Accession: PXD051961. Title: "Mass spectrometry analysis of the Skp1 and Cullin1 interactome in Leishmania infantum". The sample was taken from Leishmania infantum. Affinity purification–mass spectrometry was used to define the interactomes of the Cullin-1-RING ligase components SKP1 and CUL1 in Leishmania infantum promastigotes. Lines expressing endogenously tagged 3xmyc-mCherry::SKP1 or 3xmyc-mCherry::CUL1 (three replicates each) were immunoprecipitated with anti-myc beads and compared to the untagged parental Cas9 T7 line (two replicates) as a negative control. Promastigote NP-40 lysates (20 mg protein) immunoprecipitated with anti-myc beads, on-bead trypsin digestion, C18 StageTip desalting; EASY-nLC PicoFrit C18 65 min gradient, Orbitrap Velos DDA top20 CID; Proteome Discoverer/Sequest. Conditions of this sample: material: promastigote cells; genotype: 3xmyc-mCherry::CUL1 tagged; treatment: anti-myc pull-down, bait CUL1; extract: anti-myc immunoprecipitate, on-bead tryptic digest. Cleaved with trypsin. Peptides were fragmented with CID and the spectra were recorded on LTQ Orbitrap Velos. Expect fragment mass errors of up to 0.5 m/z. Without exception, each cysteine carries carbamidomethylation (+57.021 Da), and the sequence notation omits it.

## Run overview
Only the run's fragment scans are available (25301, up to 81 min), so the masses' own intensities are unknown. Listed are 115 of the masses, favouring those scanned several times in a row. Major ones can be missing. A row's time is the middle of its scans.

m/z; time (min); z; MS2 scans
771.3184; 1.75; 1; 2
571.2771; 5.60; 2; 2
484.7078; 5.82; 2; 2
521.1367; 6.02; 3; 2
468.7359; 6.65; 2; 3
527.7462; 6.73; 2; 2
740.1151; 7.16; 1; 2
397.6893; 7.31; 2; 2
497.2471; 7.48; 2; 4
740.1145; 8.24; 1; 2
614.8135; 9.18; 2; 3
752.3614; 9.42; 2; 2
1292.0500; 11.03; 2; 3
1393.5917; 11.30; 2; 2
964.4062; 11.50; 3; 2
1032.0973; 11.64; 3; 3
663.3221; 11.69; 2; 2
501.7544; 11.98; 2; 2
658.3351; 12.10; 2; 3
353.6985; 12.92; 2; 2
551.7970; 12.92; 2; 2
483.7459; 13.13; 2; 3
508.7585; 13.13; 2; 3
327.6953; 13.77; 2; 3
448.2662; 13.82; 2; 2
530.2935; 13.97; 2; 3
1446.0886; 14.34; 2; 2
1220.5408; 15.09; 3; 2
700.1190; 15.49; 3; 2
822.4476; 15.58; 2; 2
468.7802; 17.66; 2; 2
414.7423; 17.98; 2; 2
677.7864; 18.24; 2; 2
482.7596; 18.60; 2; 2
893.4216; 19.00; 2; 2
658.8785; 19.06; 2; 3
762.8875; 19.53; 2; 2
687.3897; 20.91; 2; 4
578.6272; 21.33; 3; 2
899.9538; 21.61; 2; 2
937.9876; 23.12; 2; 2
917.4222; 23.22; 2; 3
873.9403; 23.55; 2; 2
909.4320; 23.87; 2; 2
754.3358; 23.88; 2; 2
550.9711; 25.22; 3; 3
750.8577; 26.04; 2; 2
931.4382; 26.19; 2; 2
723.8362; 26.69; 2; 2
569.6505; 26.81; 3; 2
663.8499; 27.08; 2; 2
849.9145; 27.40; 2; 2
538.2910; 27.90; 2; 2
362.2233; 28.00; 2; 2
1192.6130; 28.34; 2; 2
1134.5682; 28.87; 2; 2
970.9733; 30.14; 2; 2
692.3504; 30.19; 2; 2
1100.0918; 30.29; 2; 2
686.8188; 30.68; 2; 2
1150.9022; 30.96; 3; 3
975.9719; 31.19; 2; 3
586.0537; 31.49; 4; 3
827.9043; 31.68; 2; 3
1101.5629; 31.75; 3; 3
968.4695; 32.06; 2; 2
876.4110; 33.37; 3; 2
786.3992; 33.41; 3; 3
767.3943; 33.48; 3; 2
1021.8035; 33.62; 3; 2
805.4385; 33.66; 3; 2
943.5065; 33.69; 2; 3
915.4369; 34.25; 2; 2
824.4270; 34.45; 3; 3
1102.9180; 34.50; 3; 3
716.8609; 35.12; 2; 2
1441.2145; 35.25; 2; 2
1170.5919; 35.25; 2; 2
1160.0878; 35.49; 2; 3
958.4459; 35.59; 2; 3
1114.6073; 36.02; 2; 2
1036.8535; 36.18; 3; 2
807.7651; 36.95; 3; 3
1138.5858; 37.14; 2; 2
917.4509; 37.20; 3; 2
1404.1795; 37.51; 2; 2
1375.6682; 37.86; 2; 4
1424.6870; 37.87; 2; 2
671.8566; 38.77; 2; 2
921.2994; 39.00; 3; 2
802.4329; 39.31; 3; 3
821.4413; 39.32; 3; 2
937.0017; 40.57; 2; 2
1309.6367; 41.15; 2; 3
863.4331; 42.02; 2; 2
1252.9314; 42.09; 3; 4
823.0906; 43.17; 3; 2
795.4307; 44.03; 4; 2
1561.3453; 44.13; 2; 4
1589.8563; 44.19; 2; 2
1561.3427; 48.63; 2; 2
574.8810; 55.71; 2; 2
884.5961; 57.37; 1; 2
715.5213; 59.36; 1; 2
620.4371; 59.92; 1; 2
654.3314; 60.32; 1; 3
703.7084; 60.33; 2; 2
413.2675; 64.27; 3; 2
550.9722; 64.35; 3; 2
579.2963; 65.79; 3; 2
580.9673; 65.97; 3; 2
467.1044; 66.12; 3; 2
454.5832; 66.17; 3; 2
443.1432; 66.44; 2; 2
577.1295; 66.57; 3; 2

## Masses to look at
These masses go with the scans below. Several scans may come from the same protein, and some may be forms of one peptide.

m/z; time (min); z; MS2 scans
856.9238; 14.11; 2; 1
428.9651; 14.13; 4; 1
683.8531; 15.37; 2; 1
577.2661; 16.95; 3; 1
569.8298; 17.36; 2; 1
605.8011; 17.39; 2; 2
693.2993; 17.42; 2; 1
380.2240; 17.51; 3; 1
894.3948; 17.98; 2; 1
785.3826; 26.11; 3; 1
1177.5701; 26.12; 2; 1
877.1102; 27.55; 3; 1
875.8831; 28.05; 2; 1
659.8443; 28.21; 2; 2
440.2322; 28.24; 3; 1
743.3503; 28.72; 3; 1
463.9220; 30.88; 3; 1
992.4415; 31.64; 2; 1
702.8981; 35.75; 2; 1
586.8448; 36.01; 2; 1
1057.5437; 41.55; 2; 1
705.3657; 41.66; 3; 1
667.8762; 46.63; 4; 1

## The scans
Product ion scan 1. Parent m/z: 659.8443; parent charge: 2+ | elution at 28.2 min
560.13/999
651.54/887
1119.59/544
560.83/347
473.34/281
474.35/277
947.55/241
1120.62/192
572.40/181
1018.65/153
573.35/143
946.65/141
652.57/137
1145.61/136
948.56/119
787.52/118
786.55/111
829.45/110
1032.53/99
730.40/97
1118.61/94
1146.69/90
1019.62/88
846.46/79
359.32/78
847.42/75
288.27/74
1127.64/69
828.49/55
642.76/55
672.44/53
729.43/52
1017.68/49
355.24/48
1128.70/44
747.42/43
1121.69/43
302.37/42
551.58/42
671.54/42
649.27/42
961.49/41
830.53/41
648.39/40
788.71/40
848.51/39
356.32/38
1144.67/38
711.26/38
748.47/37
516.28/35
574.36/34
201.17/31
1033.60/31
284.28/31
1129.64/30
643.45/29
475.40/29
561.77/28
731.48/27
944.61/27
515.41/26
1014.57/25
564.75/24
Fragment assignments: 288.27 [y_2 +LR], 359.32 [y_3 +A], 473.34 [y_4 +N], 572.40 [y_5 +V], 671.54 [y_6 +V], 786.55 [y_7 +D], 946.65 [y_8 +C], 1017.68 [y_9 +A], 1118.61 [y_10 +T], 560.13 [y_10²⁺], 201.17 [b_2 +TV], 302.37 [b_3 +T], 648.39 [b_6 +ACD], 747.42 [b_7 +V], 846.46 [b_8 +V], 1144.67 [b_11 +NAL], 284.28 [b_3-H2O], 355.24 [b_4-H2O], 515.41 [b_5-H2O], 729.43 [b_7-H2O], 730.40 [b_7-NH3], 828.49 [b_8-H2O], 829.45 [b_8-NH3], 1014.57 [b_10-NH3], 1127.64 [b_11-NH3], 731.48 [b_7-NH3+i], 830.53 [b_8-NH3+i], 1128.70 [b_11-NH3+i]
Peptide matches:
1. TVTACDVVNALR [confident, 99%]

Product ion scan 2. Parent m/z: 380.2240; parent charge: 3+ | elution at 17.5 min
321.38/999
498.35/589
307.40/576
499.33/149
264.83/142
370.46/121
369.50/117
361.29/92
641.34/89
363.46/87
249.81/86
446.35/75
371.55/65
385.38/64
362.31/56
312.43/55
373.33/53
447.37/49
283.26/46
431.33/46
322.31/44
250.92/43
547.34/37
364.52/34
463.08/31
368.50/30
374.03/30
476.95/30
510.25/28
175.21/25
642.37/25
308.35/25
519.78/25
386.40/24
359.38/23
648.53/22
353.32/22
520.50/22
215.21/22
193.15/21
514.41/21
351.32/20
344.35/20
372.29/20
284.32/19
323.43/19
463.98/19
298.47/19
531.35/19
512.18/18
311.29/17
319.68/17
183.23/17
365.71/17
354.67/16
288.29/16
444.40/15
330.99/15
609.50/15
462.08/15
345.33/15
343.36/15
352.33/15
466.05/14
Fragment assignments: 175.21 [y_1 +R], 385.38 [y_3 +PL], 498.35 [y_4 +L], 249.81 [y_4²⁺], 431.33 [b_3 +RCN], 264.83 [b_4²⁺ +P], 641.34 [b_5 +I], 321.38 [b_5²⁺], 499.33 [y_4+i], 642.37 [b_5+i]
Peptide matches:
1. RCNPILPLR [probable, 95%]

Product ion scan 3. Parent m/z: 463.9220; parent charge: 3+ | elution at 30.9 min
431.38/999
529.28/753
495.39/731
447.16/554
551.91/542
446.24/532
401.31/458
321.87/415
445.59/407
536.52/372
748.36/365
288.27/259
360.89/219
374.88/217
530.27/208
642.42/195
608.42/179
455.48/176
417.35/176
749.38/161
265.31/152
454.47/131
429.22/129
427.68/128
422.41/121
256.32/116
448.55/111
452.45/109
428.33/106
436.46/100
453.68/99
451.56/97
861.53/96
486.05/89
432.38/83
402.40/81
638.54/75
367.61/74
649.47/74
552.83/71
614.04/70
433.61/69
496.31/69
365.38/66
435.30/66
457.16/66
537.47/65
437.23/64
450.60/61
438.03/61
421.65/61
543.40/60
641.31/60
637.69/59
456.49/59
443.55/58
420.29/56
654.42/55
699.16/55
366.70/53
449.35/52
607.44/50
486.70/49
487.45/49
Fragment assignments: 288.27 [y_2 +IR], 401.31 [y_3 +L], 529.28 [y_4 +Q], 265.31 [y_4²⁺], 642.42 [y_5 +L], 321.87 [y_5²⁺], 429.22 [y_7²⁺ +DV], 748.36 [b_6], 374.88 [b_6²⁺], 861.53 [b_7 +L], 431.38 [b_7²⁺], 495.39 [b_8²⁺ +Q], 551.91 [b_9²⁺ +L], 608.42 [b_10²⁺ +I], 422.41 [b_7-H2O²⁺], 402.40 [y_3+i], 530.27 [y_4+i], 749.38 [b_6+i]
Peptide matches:
1. FRDDDVLQLIR [confident, 99%]

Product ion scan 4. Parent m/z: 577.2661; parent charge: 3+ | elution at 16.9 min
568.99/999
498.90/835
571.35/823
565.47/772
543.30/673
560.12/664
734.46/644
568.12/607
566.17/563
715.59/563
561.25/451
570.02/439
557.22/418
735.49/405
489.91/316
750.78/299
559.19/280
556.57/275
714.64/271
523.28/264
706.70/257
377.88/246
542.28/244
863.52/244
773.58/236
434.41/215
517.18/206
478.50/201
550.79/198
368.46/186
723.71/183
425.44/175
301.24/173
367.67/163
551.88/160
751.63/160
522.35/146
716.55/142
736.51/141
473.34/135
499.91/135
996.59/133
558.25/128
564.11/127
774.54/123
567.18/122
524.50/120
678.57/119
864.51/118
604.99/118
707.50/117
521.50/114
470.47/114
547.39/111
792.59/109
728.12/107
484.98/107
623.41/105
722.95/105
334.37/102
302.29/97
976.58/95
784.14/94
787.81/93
Fragment assignments: 522.35 [y_4], 734.46 [y_6 +PD], 863.52 [y_7 +E], 976.58 [y_8 +L], 715.59 [y_12²⁺], 784.14 [y_13²⁺ +H], 301.24 [b_2 +YH], 334.37 [b_5²⁺ +NDH], 377.88 [b_6²⁺ +S], 434.41 [b_7²⁺ +L], 498.90 [b_8²⁺ +E], 547.39 [b_9²⁺ +P], 604.99 [b_10²⁺ +D], 678.57 [b_11²⁺ +F], 728.12 [b_12²⁺ +V], 792.59 [b_13²⁺ +E], 489.91 [b_8-H2O²⁺], 571.35 [p-H2O³⁺], 864.51 [y_7+i]
Peptide matches:
1. YHNDHSLEPDFVEK [confident, 99%]

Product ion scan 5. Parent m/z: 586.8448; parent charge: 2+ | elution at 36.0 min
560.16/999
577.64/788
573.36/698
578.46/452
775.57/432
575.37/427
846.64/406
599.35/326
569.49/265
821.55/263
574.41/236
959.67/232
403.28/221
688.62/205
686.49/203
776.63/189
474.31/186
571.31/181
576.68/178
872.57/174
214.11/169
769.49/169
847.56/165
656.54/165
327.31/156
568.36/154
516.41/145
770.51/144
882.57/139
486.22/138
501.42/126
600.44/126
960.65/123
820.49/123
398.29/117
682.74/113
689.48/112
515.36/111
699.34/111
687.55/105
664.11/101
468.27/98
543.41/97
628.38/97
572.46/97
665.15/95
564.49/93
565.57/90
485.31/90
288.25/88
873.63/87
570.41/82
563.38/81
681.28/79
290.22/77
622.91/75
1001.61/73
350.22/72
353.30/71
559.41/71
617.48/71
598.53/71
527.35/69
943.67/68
Fragment assignments: 288.25 [y_2 +LR], 474.31 [y_3 +W], 575.37 [y_4 +T], 688.62 [y_5 +L], 775.57 [y_6 +S], 846.64 [y_7 +A], 959.67 [y_8 +L], 214.11 [b_2 +VN], 327.31 [b_3 +L], 398.29 [b_4 +A], 485.31 [b_5 +S], 598.53 [b_6 +L], 699.34 [b_7 +T], 468.27 [b_5-NH3], 681.28 [b_7-H2O], 577.64 [p-H2O²⁺], 689.48 [y_5+i], 776.63 [y_6+i], 847.56 [y_7+i], 960.65 [y_8+i]
Peptide matches:
1. VNLASLTWLR [confident, 99%]

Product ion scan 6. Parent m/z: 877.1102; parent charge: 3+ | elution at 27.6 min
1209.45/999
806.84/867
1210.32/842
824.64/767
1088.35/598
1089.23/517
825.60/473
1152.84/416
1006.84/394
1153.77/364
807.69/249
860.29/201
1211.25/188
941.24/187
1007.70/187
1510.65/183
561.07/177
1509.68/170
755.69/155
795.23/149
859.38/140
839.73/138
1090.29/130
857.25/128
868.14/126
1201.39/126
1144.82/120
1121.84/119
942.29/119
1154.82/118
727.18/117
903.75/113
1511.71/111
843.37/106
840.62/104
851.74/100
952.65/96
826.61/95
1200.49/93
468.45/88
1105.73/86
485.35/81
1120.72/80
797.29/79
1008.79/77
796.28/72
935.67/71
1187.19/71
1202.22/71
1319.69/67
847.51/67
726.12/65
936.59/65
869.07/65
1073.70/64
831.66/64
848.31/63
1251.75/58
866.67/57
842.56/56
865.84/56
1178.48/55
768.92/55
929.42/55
Fragment assignments: 485.35 [y_4], 824.64 [y_7 +PIE], 952.65 [y_8 +Q], 1120.72 [y_10 +PA], 561.07 [y_10²⁺], 941.24 [y_16²⁺], 1006.84 [y_17²⁺ +M], 1088.35 [y_18²⁺ +Y], 1152.84 [y_19²⁺ +E], 768.92 [y_19³⁺], 1209.45 [y_20²⁺ +L], 806.84 [y_20³⁺], 1178.48 [b_9], 1509.68 [b_12 +CGN], 755.69 [b_12²⁺], 903.75 [b_15²⁺ +PAQ], 935.67 [y_8-NH3], 860.29 [b_7-H2O], 795.23 [y_14²⁺ or b_13-H2O²⁺], 839.73 [b_14²⁺ or y_21³⁺], 825.60 [y_7+i], 1510.65 [b_12+i]
Peptide matches:
1. LVLEYMEYHCGNPAQPIEKPLK [confident, 99%]

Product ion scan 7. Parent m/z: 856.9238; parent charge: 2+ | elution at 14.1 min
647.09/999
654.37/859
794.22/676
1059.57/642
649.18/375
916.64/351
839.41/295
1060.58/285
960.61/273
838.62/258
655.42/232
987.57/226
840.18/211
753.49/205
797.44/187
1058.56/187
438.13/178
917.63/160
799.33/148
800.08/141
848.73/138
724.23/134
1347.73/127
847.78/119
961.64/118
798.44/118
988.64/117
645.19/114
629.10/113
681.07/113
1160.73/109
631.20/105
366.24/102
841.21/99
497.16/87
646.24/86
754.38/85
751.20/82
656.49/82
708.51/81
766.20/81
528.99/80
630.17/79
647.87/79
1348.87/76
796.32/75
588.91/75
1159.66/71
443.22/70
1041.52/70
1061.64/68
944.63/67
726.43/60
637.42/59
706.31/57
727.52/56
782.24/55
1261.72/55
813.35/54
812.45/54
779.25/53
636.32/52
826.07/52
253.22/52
Fragment assignments: 654.37 [y_6], 753.49 [y_7 +V], 916.64 [y_8 +Y], 987.57 [y_9 +A], 1058.56 [y_10 +A], 1159.66 [y_11 +T], 1347.73 [y_13 +ST], 253.22 [b_2 +DH], 366.24 [b_3 +I], 726.43 [b_7], 797.44 [b_8 +A], 960.61 [b_9 +Y], 1059.57 [b_10 +V], 636.32 [y_6-H2O], 708.51 [b_7-H2O], 754.38 [y_7+i], 798.44 [b_8+i], 917.63 [y_8+i], 961.64 [b_9+i], 988.64 [y_9+i], 1060.58 [b_10+i], 1348.87 [y_13+i]
Peptide matches:
1. DHISTTAAYVPHTSGR [confident, 99%]

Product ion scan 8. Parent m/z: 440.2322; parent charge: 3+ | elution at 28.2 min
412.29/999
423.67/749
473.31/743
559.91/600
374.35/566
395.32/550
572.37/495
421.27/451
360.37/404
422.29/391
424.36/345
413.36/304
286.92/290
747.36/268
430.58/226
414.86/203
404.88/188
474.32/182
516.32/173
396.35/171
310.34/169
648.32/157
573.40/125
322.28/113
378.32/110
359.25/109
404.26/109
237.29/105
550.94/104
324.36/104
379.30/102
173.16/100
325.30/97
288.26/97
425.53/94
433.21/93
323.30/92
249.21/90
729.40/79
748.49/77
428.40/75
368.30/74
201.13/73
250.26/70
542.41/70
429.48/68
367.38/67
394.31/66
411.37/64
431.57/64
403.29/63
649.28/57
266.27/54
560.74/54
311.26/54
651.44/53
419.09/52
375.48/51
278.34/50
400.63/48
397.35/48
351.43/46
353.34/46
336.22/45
The same neutral mass as scan 1, in a different charge state and at about the same time. Shared peaks include that scan's b_2, b_6, b_7, y_2, y_3, y_4, y_5 and y_10²⁺.
Fragment assignments: 288.26 [y_2 +LR], 359.25 [y_3 +A], 473.31 [y_4 +N], 237.29 [y_4²⁺], 572.37 [y_5 +V], 286.92 [y_5²⁺], 336.22 [y_6²⁺ +V], 559.91 [y_10²⁺], 201.13 [b_2 +TV], 648.32 [b_6], 747.36 [b_7 +V], 374.35 [b_7²⁺], 423.67 [b_8²⁺ +V], 516.32 [b_10²⁺ +NA], 414.86 [b_8-H2O²⁺], 173.16 [a_2], 474.32 [y_4+i], 573.40 [y_5+i], 649.28 [b_6+i], 748.49 [b_7+i]
Peptide matches:
1. TVTACDVVNALR [confident, 99%]

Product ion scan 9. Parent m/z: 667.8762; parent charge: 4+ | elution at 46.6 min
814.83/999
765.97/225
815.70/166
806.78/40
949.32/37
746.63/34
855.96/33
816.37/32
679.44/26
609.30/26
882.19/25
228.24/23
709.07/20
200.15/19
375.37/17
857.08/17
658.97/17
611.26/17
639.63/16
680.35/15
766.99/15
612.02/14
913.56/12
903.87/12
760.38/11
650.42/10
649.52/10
Fragment assignments: 679.44 [y_7], 806.78 [y_16²⁺], 855.96 [y_17²⁺ +V], 609.30 [y_18³⁺ +N], 746.63 [y_22³⁺], 814.83 [y_24³⁺ +FG], 228.24 [b_2 +NI], 680.35 [y_7+i]
Peptide matches:
1. NIFGLDLANVSALNLLHLAPGGHVGR [probable, 90%]

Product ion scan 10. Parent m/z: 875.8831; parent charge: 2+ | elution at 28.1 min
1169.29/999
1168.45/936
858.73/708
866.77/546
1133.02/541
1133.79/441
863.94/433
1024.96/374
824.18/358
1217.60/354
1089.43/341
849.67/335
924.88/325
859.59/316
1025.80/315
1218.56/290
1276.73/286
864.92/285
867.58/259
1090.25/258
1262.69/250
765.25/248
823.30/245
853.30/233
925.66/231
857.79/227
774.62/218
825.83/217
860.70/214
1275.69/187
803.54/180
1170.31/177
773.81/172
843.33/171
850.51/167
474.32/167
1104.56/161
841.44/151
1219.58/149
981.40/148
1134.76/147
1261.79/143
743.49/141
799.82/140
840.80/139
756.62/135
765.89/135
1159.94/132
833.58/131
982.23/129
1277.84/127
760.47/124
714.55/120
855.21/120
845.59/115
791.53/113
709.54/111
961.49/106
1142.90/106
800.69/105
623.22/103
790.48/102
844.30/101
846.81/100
Fragment assignments: none made
Peptide matches: none found

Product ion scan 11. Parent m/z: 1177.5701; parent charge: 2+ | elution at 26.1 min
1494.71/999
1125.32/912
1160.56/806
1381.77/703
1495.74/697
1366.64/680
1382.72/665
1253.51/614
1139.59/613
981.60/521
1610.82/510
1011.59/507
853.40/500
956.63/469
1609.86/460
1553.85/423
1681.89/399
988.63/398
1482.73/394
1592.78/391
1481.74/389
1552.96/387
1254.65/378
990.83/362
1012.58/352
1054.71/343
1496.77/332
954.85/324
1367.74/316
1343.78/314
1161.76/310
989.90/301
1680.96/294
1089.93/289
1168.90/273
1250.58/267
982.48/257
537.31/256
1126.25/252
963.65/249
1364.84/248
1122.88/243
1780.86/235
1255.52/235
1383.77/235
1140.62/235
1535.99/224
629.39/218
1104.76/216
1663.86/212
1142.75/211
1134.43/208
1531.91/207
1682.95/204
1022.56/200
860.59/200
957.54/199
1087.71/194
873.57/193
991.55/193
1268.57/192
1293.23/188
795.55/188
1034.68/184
Fragment assignments: 537.31 [y_4], 795.55 [y_6 +EE], 981.60 [y_8 +GE], 1139.59 [y_10 +SA], 1381.77 [y_12 +NQ], 1494.71 [y_13 +L], 1609.86 [y_14 +D], 1680.96 [y_15 +A], 954.85 [y_17²⁺ +NL], 1054.71 [y_19²⁺ +EA], 860.59 [b_8], 1087.71 [b_10 +LN], 1104.76 [b_20²⁺], 1034.68 [y_9-H2O], 1250.58 [y_11-NH3], 1663.86 [y_15-NH3], 956.63 [b_9-NH3], 1168.90 [p-H2O²⁺], 957.54 [b_9-NH3+i], 982.48 [y_8+i], 1140.62 [y_10+i], 1382.72 [y_12+i], 1495.74 [y_13+i], 1610.82 [y_14+i]
Peptide matches:
1. VFEANLADLNQSAGEEEAYRK [confident, 99%]

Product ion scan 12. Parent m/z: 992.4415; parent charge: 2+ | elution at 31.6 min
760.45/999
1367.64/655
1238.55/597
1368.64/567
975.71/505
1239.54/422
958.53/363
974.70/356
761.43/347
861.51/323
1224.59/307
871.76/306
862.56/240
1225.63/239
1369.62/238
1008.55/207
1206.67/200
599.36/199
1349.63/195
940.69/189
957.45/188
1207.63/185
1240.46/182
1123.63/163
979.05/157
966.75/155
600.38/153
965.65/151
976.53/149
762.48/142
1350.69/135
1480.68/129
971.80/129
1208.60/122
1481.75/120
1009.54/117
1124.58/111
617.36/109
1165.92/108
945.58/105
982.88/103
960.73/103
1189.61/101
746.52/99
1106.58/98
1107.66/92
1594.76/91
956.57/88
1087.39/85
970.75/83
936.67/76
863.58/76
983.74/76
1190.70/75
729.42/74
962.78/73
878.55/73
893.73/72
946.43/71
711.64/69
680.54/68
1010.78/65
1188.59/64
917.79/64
Fragment assignments: 760.45 [y_6], 1008.55 [y_8 +FT], 1238.55 [y_10 +N[Deamidated]D], 1367.64 [y_11 +E], 1480.68 [y_12 +I], 1594.76 [y_13 +N], 871.76 [y_14²⁺ +F], 617.36 [b_5], 746.52 [b_6 +E], 976.53 [b_8 +N[Deamidated]D], 1224.59 [b_10 +FT], 1349.63 [y_11-H2O], 599.36 [b_5-H2O], 729.42 [b_6-NH3], 958.53 [b_8-H2O], 1206.67 [b_10-H2O], 861.51 [y_7 or b_7], 1106.58 [b_9-NH3 or y_9-NH3], 1123.63 [b_9 or y_9], 761.43 [y_6+i], 1009.54 [y_8+i], 1225.63 [b_10+i], 1239.54 [y_10+i], 1350.69 [y_11-H2O+i], 1368.64 [y_11+i], 1481.75 [y_12+i]
Peptide matches:
1. ELFNIEN[Deamidated]DFTPEEEEK [likely, 70%]
2. none of these [unlikely, 30%]

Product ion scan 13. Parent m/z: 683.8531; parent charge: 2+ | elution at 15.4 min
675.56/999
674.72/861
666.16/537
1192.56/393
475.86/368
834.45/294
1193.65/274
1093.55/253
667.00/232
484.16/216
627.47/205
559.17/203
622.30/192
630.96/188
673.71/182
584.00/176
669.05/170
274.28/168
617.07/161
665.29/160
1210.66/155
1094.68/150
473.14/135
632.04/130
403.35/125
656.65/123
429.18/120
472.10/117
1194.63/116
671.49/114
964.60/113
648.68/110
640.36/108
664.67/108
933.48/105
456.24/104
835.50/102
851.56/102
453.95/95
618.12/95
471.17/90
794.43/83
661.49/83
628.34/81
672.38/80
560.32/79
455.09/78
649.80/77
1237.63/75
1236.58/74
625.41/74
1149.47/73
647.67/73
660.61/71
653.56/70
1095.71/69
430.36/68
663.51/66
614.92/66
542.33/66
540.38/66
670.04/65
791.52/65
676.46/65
Fragment assignments: 274.28 [y_2 +VR], 403.35 [y_3 +E], 794.43 [y_6 +VYE], 1210.66 [y_10], 672.38 [b_6], 964.60 [b_8 +YE], 1093.55 [b_9 +E], 1192.56 [b_10 +V], 540.38 [y_9-H2O²⁺], 674.72 [p-H2O²⁺], 1094.68 [b_9+i]
Peptide matches:
1. RISSEVYEEVR [confident, 99%]

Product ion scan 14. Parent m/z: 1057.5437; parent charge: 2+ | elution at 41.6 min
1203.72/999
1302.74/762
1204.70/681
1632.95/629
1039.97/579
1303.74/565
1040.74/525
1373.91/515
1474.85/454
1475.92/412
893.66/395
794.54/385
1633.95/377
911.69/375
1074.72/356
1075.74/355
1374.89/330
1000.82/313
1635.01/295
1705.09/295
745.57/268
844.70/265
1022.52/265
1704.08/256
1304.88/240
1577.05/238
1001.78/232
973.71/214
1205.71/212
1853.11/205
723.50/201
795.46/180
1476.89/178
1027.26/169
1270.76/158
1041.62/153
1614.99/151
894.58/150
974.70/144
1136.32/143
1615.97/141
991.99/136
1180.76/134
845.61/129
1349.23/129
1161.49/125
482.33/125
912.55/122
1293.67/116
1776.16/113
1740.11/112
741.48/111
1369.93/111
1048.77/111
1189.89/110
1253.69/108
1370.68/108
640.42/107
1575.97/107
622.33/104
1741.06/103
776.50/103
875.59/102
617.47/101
Fragment assignments: 617.47 [y_5], 745.57 [y_6 +Q], 844.70 [y_7 +V], 973.71 [y_8 +E], 1074.72 [y_9 +T], 1203.72 [y_10 +E], 1302.74 [y_11 +V], 1373.91 [y_12 +A], 1474.85 [y_13 +T], 1575.97 [y_14 +T], 1632.95 [y_15 +G], 1704.08 [y_16 +A], 1000.82 [y_19²⁺ +PQA], 482.33 [b_6], 640.42 [b_8 +GT], 741.48 [b_9 +T], 911.69 [b_11 +AV], 1270.76 [b_14 +ETE], 1369.93 [b_15 +V], 1740.11 [b_18 +QEL], 1853.11 [b_19 +L], 1614.99 [y_15-H2O], 622.33 [b_8-H2O], 723.50 [b_9-H2O], 794.54 [b_10-H2O], 893.66 [b_11-H2O], 1022.52 [b_12-H2O], 1253.69 [b_14-NH3], 1048.77 [p-H2O²⁺], 845.61 [y_7+i], 912.55 [b_11+i], 974.70 [y_8+i], 1204.70 [y_10+i], 1303.74 [y_11+i], 1374.89 [y_12+i], 1475.92 [y_13+i], 1615.97 [y_15-H2O+i], 1633.95 [y_15+i], 1705.09 [y_16+i], 1741.06 [b_18+i]
Peptide matches:
1. GGPQAAGTTAVETEVQELLSR [confident, 99%]

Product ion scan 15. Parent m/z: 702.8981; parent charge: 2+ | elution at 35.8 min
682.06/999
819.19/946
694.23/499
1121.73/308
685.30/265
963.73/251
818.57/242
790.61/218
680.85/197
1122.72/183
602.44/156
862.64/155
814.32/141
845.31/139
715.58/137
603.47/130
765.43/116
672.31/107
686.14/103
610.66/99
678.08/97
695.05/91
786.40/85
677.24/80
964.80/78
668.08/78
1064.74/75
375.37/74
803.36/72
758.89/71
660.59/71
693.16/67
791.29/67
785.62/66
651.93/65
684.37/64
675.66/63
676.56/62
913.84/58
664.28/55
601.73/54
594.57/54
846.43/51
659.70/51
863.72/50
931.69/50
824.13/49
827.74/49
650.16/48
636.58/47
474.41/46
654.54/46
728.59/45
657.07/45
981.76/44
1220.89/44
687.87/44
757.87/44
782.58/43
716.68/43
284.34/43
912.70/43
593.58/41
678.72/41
Fragment assignments: 375.37 [y_3 +LSR], 474.41 [y_4 +V], 602.44 [y_5 +Q], 715.58 [y_6 +L], 862.64 [y_7 +F], 963.73 [y_8 +T], 1064.74 [y_9 +T], 1121.73 [y_10 +G], 1220.89 [y_11 +V], 284.34 [b_3 +SPV], 931.69 [b_9], 785.62 [b_8-H2O], 694.23 [p-H2O²⁺], 716.68 [y_6+i], 863.72 [y_7+i], 964.80 [y_8+i], 1122.72 [y_10+i]
Peptide matches:
1. SPVGTTFLQVLSR [confident, 99%]

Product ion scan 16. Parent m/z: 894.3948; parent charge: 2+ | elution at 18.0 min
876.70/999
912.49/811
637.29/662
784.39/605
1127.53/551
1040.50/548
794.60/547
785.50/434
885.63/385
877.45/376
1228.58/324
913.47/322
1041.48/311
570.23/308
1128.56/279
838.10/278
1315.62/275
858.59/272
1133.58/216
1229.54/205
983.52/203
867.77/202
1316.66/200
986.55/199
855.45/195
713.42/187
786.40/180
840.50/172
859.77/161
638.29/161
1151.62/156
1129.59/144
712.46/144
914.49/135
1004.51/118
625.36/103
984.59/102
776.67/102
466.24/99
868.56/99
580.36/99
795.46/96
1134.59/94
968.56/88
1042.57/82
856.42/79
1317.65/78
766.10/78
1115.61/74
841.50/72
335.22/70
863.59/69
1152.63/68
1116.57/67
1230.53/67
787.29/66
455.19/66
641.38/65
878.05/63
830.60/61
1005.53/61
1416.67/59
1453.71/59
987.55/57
Fragment assignments: 335.22 [y_2 +CR], 466.24 [y_3 +M], 580.36 [y_4 +N], 637.29 [y_5 +G], 784.39 [y_6 +F], 855.45 [y_7 +A], 912.49 [y_8 +G], 983.52 [y_9 +A], 1040.50 [y_10 +G], 1127.53 [y_11 +S], 1228.58 [y_12 +T], 1315.62 [y_13 +S], 1416.67 [y_14 +T], 766.10 [y_16²⁺ +GG], 794.60 [y_17²⁺ +G], 838.10 [y_18²⁺ +S], 1004.51 [b_13], 1151.62 [b_14 +F], 1453.71 [b_17 +GNM], 455.19 [b_6-H2O], 986.55 [b_13-H2O], 1133.58 [b_14-H2O], 885.63 [p-H2O²⁺], 638.29 [y_5+i], 856.42 [y_7+i], 913.47 [y_8+i], 984.59 [y_9+i], 987.55 [b_13-H2O+i], 1005.53 [b_13+i], 1041.48 [y_10+i], 1128.56 [y_11+i], 1134.59 [b_14-H2O+i], 1152.63 [b_14+i], 1229.54 [y_12+i], 1316.66 [y_13+i]
Peptide matches:
1. ISGGGTSTSGAGAFGNMCR [confident, 99%]

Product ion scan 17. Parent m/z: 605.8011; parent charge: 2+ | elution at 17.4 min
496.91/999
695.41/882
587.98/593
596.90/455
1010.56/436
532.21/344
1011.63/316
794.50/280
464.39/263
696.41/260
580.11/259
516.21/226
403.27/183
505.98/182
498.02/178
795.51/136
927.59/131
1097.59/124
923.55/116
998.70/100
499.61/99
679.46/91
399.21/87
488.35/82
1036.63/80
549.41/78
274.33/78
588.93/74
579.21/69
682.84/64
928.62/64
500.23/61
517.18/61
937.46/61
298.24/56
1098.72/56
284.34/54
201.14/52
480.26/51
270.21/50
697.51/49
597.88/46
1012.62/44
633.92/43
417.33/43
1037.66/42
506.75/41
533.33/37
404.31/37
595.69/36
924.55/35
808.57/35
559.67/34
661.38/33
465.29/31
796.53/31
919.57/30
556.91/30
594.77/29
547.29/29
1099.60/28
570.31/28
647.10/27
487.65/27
Relative to scan 13, the neutral mass is about 156.10 Da lighter. The peaks in common include that scan's y_2, y_3 and y_6. Shifted by that mass: that scan's b_6 to 516.21 (b_5 here), b_8 to 808.57 (b_7 here), b_9 to 937.46 (b_8 here), b_10 to 1036.63 (b_9 here).
Fragment assignments: 274.33 [y_2 +VR], 403.27 [y_3 +E], 532.21 [y_4 +E], 695.41 [y_5 +Y], 794.50 [y_6 +V], 923.55 [y_7 +E], 1010.56 [y_8 +S], 505.98 [y_8²⁺], 1097.59 [y_9 +S], 549.41 [y_9²⁺], 201.14 [b_2 +IS], 417.33 [b_4 +SE], 516.21 [b_5 +V], 679.46 [b_6 +Y], 808.57 [b_7 +E], 937.46 [b_8 +E], 1036.63 [b_9 +V], 496.91 [y_8-H2O²⁺], 270.21 [b_3-H2O], 399.21 [b_4-H2O], 661.38 [b_6-H2O], 919.57 [b_8-H2O], 488.35 [a_5], 596.90 [p-H2O²⁺], 404.31 [y_3+i], 517.18 [b_5+i], 533.33 [y_4+i], 696.41 [y_5+i], 795.51 [y_6+i], 924.55 [y_7+i], 1011.63 [y_8+i], 1037.66 [b_9+i], 1098.72 [y_9+i]
Peptide matches:
1. ISSEVYEEVR [confident, 99%]

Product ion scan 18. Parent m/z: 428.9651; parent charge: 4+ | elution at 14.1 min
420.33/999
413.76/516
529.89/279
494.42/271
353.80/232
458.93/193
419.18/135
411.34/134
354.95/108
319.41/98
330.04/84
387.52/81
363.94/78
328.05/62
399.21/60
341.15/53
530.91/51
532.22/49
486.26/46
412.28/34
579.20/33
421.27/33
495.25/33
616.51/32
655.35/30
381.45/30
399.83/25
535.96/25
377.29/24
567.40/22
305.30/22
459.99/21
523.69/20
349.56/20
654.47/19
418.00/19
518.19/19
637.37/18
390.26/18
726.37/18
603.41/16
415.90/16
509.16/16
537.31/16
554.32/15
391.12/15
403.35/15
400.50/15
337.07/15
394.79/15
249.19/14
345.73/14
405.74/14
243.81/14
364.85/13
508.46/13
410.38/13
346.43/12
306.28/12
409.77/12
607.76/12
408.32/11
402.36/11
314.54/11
Fragment assignments: 319.41 [y_3 +SGR], 420.33 [y_4 +T], 377.29 [y_7²⁺ +VPH], 458.93 [y_8²⁺ +Y], 494.42 [y_9²⁺ +A], 330.04 [y_9³⁺], 529.89 [y_10²⁺ +A], 353.80 [y_10³⁺], 387.52 [y_11³⁺ +T], 655.35 [b_6], 363.94 [b_7²⁺ +A], 399.21 [b_8²⁺ +A], 421.27 [y_4+i]
Peptide matches:
1. DHISTTAAYVPHTSGR [confident, 99%]

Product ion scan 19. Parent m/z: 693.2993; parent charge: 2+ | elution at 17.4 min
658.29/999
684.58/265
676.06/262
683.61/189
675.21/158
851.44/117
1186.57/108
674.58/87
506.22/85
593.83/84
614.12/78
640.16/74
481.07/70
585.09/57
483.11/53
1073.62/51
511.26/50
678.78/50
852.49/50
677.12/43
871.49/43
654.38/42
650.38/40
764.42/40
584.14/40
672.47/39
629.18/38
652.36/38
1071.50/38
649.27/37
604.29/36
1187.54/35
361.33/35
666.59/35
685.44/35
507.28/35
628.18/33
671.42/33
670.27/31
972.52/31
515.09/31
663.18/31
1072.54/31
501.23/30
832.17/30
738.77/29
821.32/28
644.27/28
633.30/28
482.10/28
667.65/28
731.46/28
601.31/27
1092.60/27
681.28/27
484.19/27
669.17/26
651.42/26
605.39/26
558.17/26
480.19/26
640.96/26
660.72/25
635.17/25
Fragment assignments: 361.33 [y_3 +VSR], 851.44 [y_7], 1071.50 [y_9 +GY], 1186.57 [y_10 +D], 593.83 [y_10²⁺], 821.32 [b_8-H2O], 684.58 [p-H2O²⁺], 852.49 [y_7+i], 1072.54 [y_9+i], 1187.54 [y_10+i]
Peptide matches:
1. AQDGYSCGWVSR [confident, 99%]

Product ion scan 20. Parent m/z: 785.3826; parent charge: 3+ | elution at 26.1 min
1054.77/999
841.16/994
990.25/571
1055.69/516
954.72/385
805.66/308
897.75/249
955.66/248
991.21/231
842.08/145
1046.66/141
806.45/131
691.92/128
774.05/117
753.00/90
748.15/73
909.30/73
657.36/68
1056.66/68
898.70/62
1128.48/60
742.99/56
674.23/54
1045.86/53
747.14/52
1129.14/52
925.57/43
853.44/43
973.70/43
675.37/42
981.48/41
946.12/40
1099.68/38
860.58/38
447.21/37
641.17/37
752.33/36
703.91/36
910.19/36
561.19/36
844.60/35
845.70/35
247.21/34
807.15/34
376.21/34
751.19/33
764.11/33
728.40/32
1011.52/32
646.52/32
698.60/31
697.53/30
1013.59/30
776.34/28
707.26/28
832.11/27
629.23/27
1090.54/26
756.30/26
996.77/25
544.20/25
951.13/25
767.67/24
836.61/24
Same neutral mass as scan 11, at another charge and at about the same time. Recurring here: scan 11's b_8, y_8, y_17²⁺ and y_19²⁺.
Fragment assignments: 981.48 [y_8], 805.66 [y_14²⁺], 841.16 [y_15²⁺ +A], 897.75 [y_16²⁺ +L], 954.72 [y_17²⁺ +N], 990.25 [y_18²⁺ +A], 1054.77 [y_19²⁺ +E], 247.21 [b_2 +VF], 376.21 [b_3 +E], 447.21 [b_4 +A], 674.23 [b_6 +NL], 860.58 [b_8 +AD], 657.36 [b_6-NH3], 728.40 [b_7-NH3]
Peptide matches:
1. VFEANLADLNQSAGEEEAYRK [confident, 99%]

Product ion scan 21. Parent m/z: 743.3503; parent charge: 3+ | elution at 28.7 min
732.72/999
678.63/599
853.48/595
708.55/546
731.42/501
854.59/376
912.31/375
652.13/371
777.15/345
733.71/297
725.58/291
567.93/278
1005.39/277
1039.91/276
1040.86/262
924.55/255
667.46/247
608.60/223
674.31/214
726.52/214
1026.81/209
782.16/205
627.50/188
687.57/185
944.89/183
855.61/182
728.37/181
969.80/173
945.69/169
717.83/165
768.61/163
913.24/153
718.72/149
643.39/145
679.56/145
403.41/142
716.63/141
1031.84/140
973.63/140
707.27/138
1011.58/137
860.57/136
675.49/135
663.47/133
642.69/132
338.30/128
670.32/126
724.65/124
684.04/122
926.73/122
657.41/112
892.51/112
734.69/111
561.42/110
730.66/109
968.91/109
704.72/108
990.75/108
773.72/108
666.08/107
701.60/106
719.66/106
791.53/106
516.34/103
Fragment assignments: 338.30 [y_2 +YR], 667.46 [y_5 +EEA], 853.48 [y_7 +GE], 924.55 [y_8 +A], 1011.58 [y_9 +S], 627.50 [y_11²⁺ +NQ], 684.04 [y_12²⁺ +L], 777.15 [y_14²⁺ +AD], 990.75 [y_18²⁺], 561.42 [b_5], 674.31 [b_6 +L], 860.57 [b_8 +AD], 973.63 [b_9 +L], 608.60 [b_11²⁺ +NQ], 652.13 [b_12²⁺ +S], 687.57 [b_13²⁺ +A], 1026.81 [b_19²⁺], 657.41 [b_6-NH3], 678.63 [b_13-H2O²⁺], 854.59 [y_7+i]
Peptide matches:
1. VFEANLADLNQSAGEEEAYR selected as M+2 [possible, 55%]
2. VFEANLADLN[Deamidated]QSAGEEEAYR selected as M+1 [unlikely, 35%]
3. VFEANLADLNQ[Deamidated]SAGEEEAYR selected as M+1 [unlikely, 5%]
A deamidated peptide is hard to tell from a heavier isotope of the unmodified one.

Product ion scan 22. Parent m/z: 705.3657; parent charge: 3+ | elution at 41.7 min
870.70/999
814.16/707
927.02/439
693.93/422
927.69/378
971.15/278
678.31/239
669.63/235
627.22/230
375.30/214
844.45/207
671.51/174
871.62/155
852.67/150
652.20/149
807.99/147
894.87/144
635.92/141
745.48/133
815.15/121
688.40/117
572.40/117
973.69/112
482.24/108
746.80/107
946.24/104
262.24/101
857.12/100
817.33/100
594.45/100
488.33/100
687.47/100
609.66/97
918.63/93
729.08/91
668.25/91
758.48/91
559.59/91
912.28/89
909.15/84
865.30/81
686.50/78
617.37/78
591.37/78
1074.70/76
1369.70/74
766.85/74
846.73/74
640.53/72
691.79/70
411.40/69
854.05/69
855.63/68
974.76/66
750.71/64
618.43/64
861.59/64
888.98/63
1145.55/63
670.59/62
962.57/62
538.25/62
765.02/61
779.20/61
The same neutral mass as scan 14, at another charge and at about the same time. Shared peaks include that scan's b_6, b_8, b_15, y_5, y_6, y_7, y_8 and y_9.
Fragment assignments: 262.24 [y_2 +SR], 375.30 [y_3 +L], 488.33 [y_4 +L], 617.37 [y_5 +E], 745.48 [y_6 +Q], 844.45 [y_7 +V], 973.69 [y_8 +E], 1074.70 [y_9 +T], 652.20 [y_11²⁺ +VE], 687.47 [y_12²⁺ +A], 817.33 [y_15²⁺ +GTT], 852.67 [y_16²⁺ +A], 411.40 [b_5], 482.24 [b_6 +A], 640.53 [b_8 +GT], 635.92 [b_14²⁺], 1369.70 [b_15 +V], 814.16 [b_17²⁺ +QE], 870.70 [b_18²⁺ +L], 927.02 [b_19²⁺ +L], 729.08 [y_13-H2O²⁺], 807.99 [y_15-H2O²⁺], 861.59 [b_18-H2O²⁺], 974.76 [y_8+i]
Peptide matches:
1. GGPQAAGTTAVETEVQELLSR [confident, 99%]

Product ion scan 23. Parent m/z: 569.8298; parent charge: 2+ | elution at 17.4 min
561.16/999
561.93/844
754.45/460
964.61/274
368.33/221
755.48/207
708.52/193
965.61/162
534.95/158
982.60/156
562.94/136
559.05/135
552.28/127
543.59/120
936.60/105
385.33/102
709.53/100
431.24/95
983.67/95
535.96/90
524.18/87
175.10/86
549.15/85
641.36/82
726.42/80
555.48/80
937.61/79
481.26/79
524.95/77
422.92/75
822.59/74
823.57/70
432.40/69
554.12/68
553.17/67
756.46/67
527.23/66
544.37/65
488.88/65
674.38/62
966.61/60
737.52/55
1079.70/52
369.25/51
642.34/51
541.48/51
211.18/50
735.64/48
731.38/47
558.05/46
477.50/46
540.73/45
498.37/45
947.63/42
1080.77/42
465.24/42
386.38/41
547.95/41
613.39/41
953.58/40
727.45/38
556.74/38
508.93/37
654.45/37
Same neutral mass as scan 2, in a different charge state and at about the same time. Shared peaks include that scan's b_3, b_5, y_1, y_3 and y_4.
Fragment assignments: 175.10 [y_1 +R], 385.33 [y_3 +PL], 498.37 [y_4 +L], 708.52 [y_6 +PI], 822.59 [y_7 +N], 982.60 [y_8 +C], 431.24 [b_3 +RCN], 641.36 [b_5 +PI], 754.45 [b_6 +L], 964.61 [b_8 +PL], 368.33 [y_3-NH3], 947.63 [b_8-NH3], 613.39 [a_5], 726.42 [a_6], 936.60 [a_8], 561.16 [p-H2O²⁺], 369.25 [y_3-NH3+i], 709.53 [y_6+i], 755.48 [b_6+i], 983.67 [y_8+i]
Peptide matches:
1. RCNPILPLR [confident, 99%]

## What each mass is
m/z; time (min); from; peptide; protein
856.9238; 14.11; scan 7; DHISTTAAYVPHTSGR; 40S ribosomal protein S5 (A0A381MCG8)
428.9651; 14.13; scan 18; DHISTTAAYVPHTSGR; 40S ribosomal protein S5 (A0A381MCG8)
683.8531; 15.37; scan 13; RISSEVYEEVR; Histone H4 (A0A6L0X1D9)
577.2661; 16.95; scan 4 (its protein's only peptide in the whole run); YHNDHSLEPDFVEK; Hypothetical_protein_-_conserved (A0A6L0XR27) (rests on one peptide)
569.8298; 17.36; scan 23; RCNPILPLR; LinJ35.0510 (or a close relative)
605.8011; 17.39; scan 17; ISSEVYEEVR; Histone H4 (A0A6L0X1D9)
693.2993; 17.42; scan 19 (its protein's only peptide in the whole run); AQDGYSCGWVSR; UvrB/uvrC_motif_containing_protein_-_putative (A0A6L0X966) (rests on one peptide)
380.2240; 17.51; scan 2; RCNPILPLR; LinJ35.0510 (or a close relative)
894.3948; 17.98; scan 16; ISGGGTSTSGAGAFGNMCR; Putative ribosomal protein L1a (E9AHI5)
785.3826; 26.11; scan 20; VFEANLADLNQSAGEEEAYRK; LinJ35.0510 (or a close relative)
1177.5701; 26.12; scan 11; VFEANLADLNQSAGEEEAYRK; LinJ35.0510 (or a close relative)
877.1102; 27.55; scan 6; LVLEYMEYHCGNPAQPIEKPLK; SKP1-like_protein (A0A6L0WK79)
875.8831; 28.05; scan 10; unknown; -
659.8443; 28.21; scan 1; TVTACDVVNALR; Histone H4 (A0A6L0X1D9)
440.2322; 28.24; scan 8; TVTACDVVNALR; Histone H4 (A0A6L0X1D9)
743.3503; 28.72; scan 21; VFEANLADLNQSAGEEEAYR selected as M+2 (uncertain); LinJ35.0510 (or a close relative)
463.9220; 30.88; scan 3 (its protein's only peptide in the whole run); FRDDDVLQLIR; Acetyl-CoA_carboxylase_-_putative (A0A6L0XX54) (rests on one peptide)
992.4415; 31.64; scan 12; ELFNIEN[Deamidated]DFTPEEEEK (uncertain); SKP1-like_protein (A0A6L0WK79), if the peptide is right
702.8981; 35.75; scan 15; SPVGTTFLQVLSR; very-long-chain (3R)-3-hydroxyacyl-CoA dehydratase (A0A6L0WJZ5)
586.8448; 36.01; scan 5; VNLASLTWLR; very-long-chain (3R)-3-hydroxyacyl-CoA dehydratase (A0A6L0WJZ5)
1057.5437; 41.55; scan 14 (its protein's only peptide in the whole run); GGPQAAGTTAVETEVQELLSR; Kinesin-like protein (A0A6L0XIJ3) (rests on one peptide)
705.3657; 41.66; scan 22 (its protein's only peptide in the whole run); GGPQAAGTTAVETEVQELLSR; Kinesin-like protein (A0A6L0XIJ3) (rests on one peptide)
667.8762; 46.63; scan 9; NIFGLDLANVSALNLLHLAPGGHVGR; Putative ribosomal protein L1a (E9AHI5)

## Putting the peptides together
- Scans 1, 8, 13 and 17: 3 peptides of Histone H4 (LINF_150005000, A0A6L0X1D9). These scans cover residues 79-89 and 114-125 of its 135 residues.
- Scans 2, 11, 20, 21 and 23: 3 peptides of Small ribosomal subunit protein eS1B (LinJ35.0510, A4IAU1). These scans cover residues 66-86 and 203-211 of its 264 residues. Each could also come from a close relative.
- Scans 5 and 15: 2 peptides of very-long-chain (3R)-3-hydroxyacyl-CoA dehydratase (LINF_050007700, A0A6L0WJZ5). These scans cover residues 68-80 and 126-135 of its 224 residues.
- Scans 9 and 16: 2 peptides of Putative ribosomal protein L1a (LINJ_29_1180, E9AHI5). These scans cover residues 78-96 and 221-246 of its 373 residues.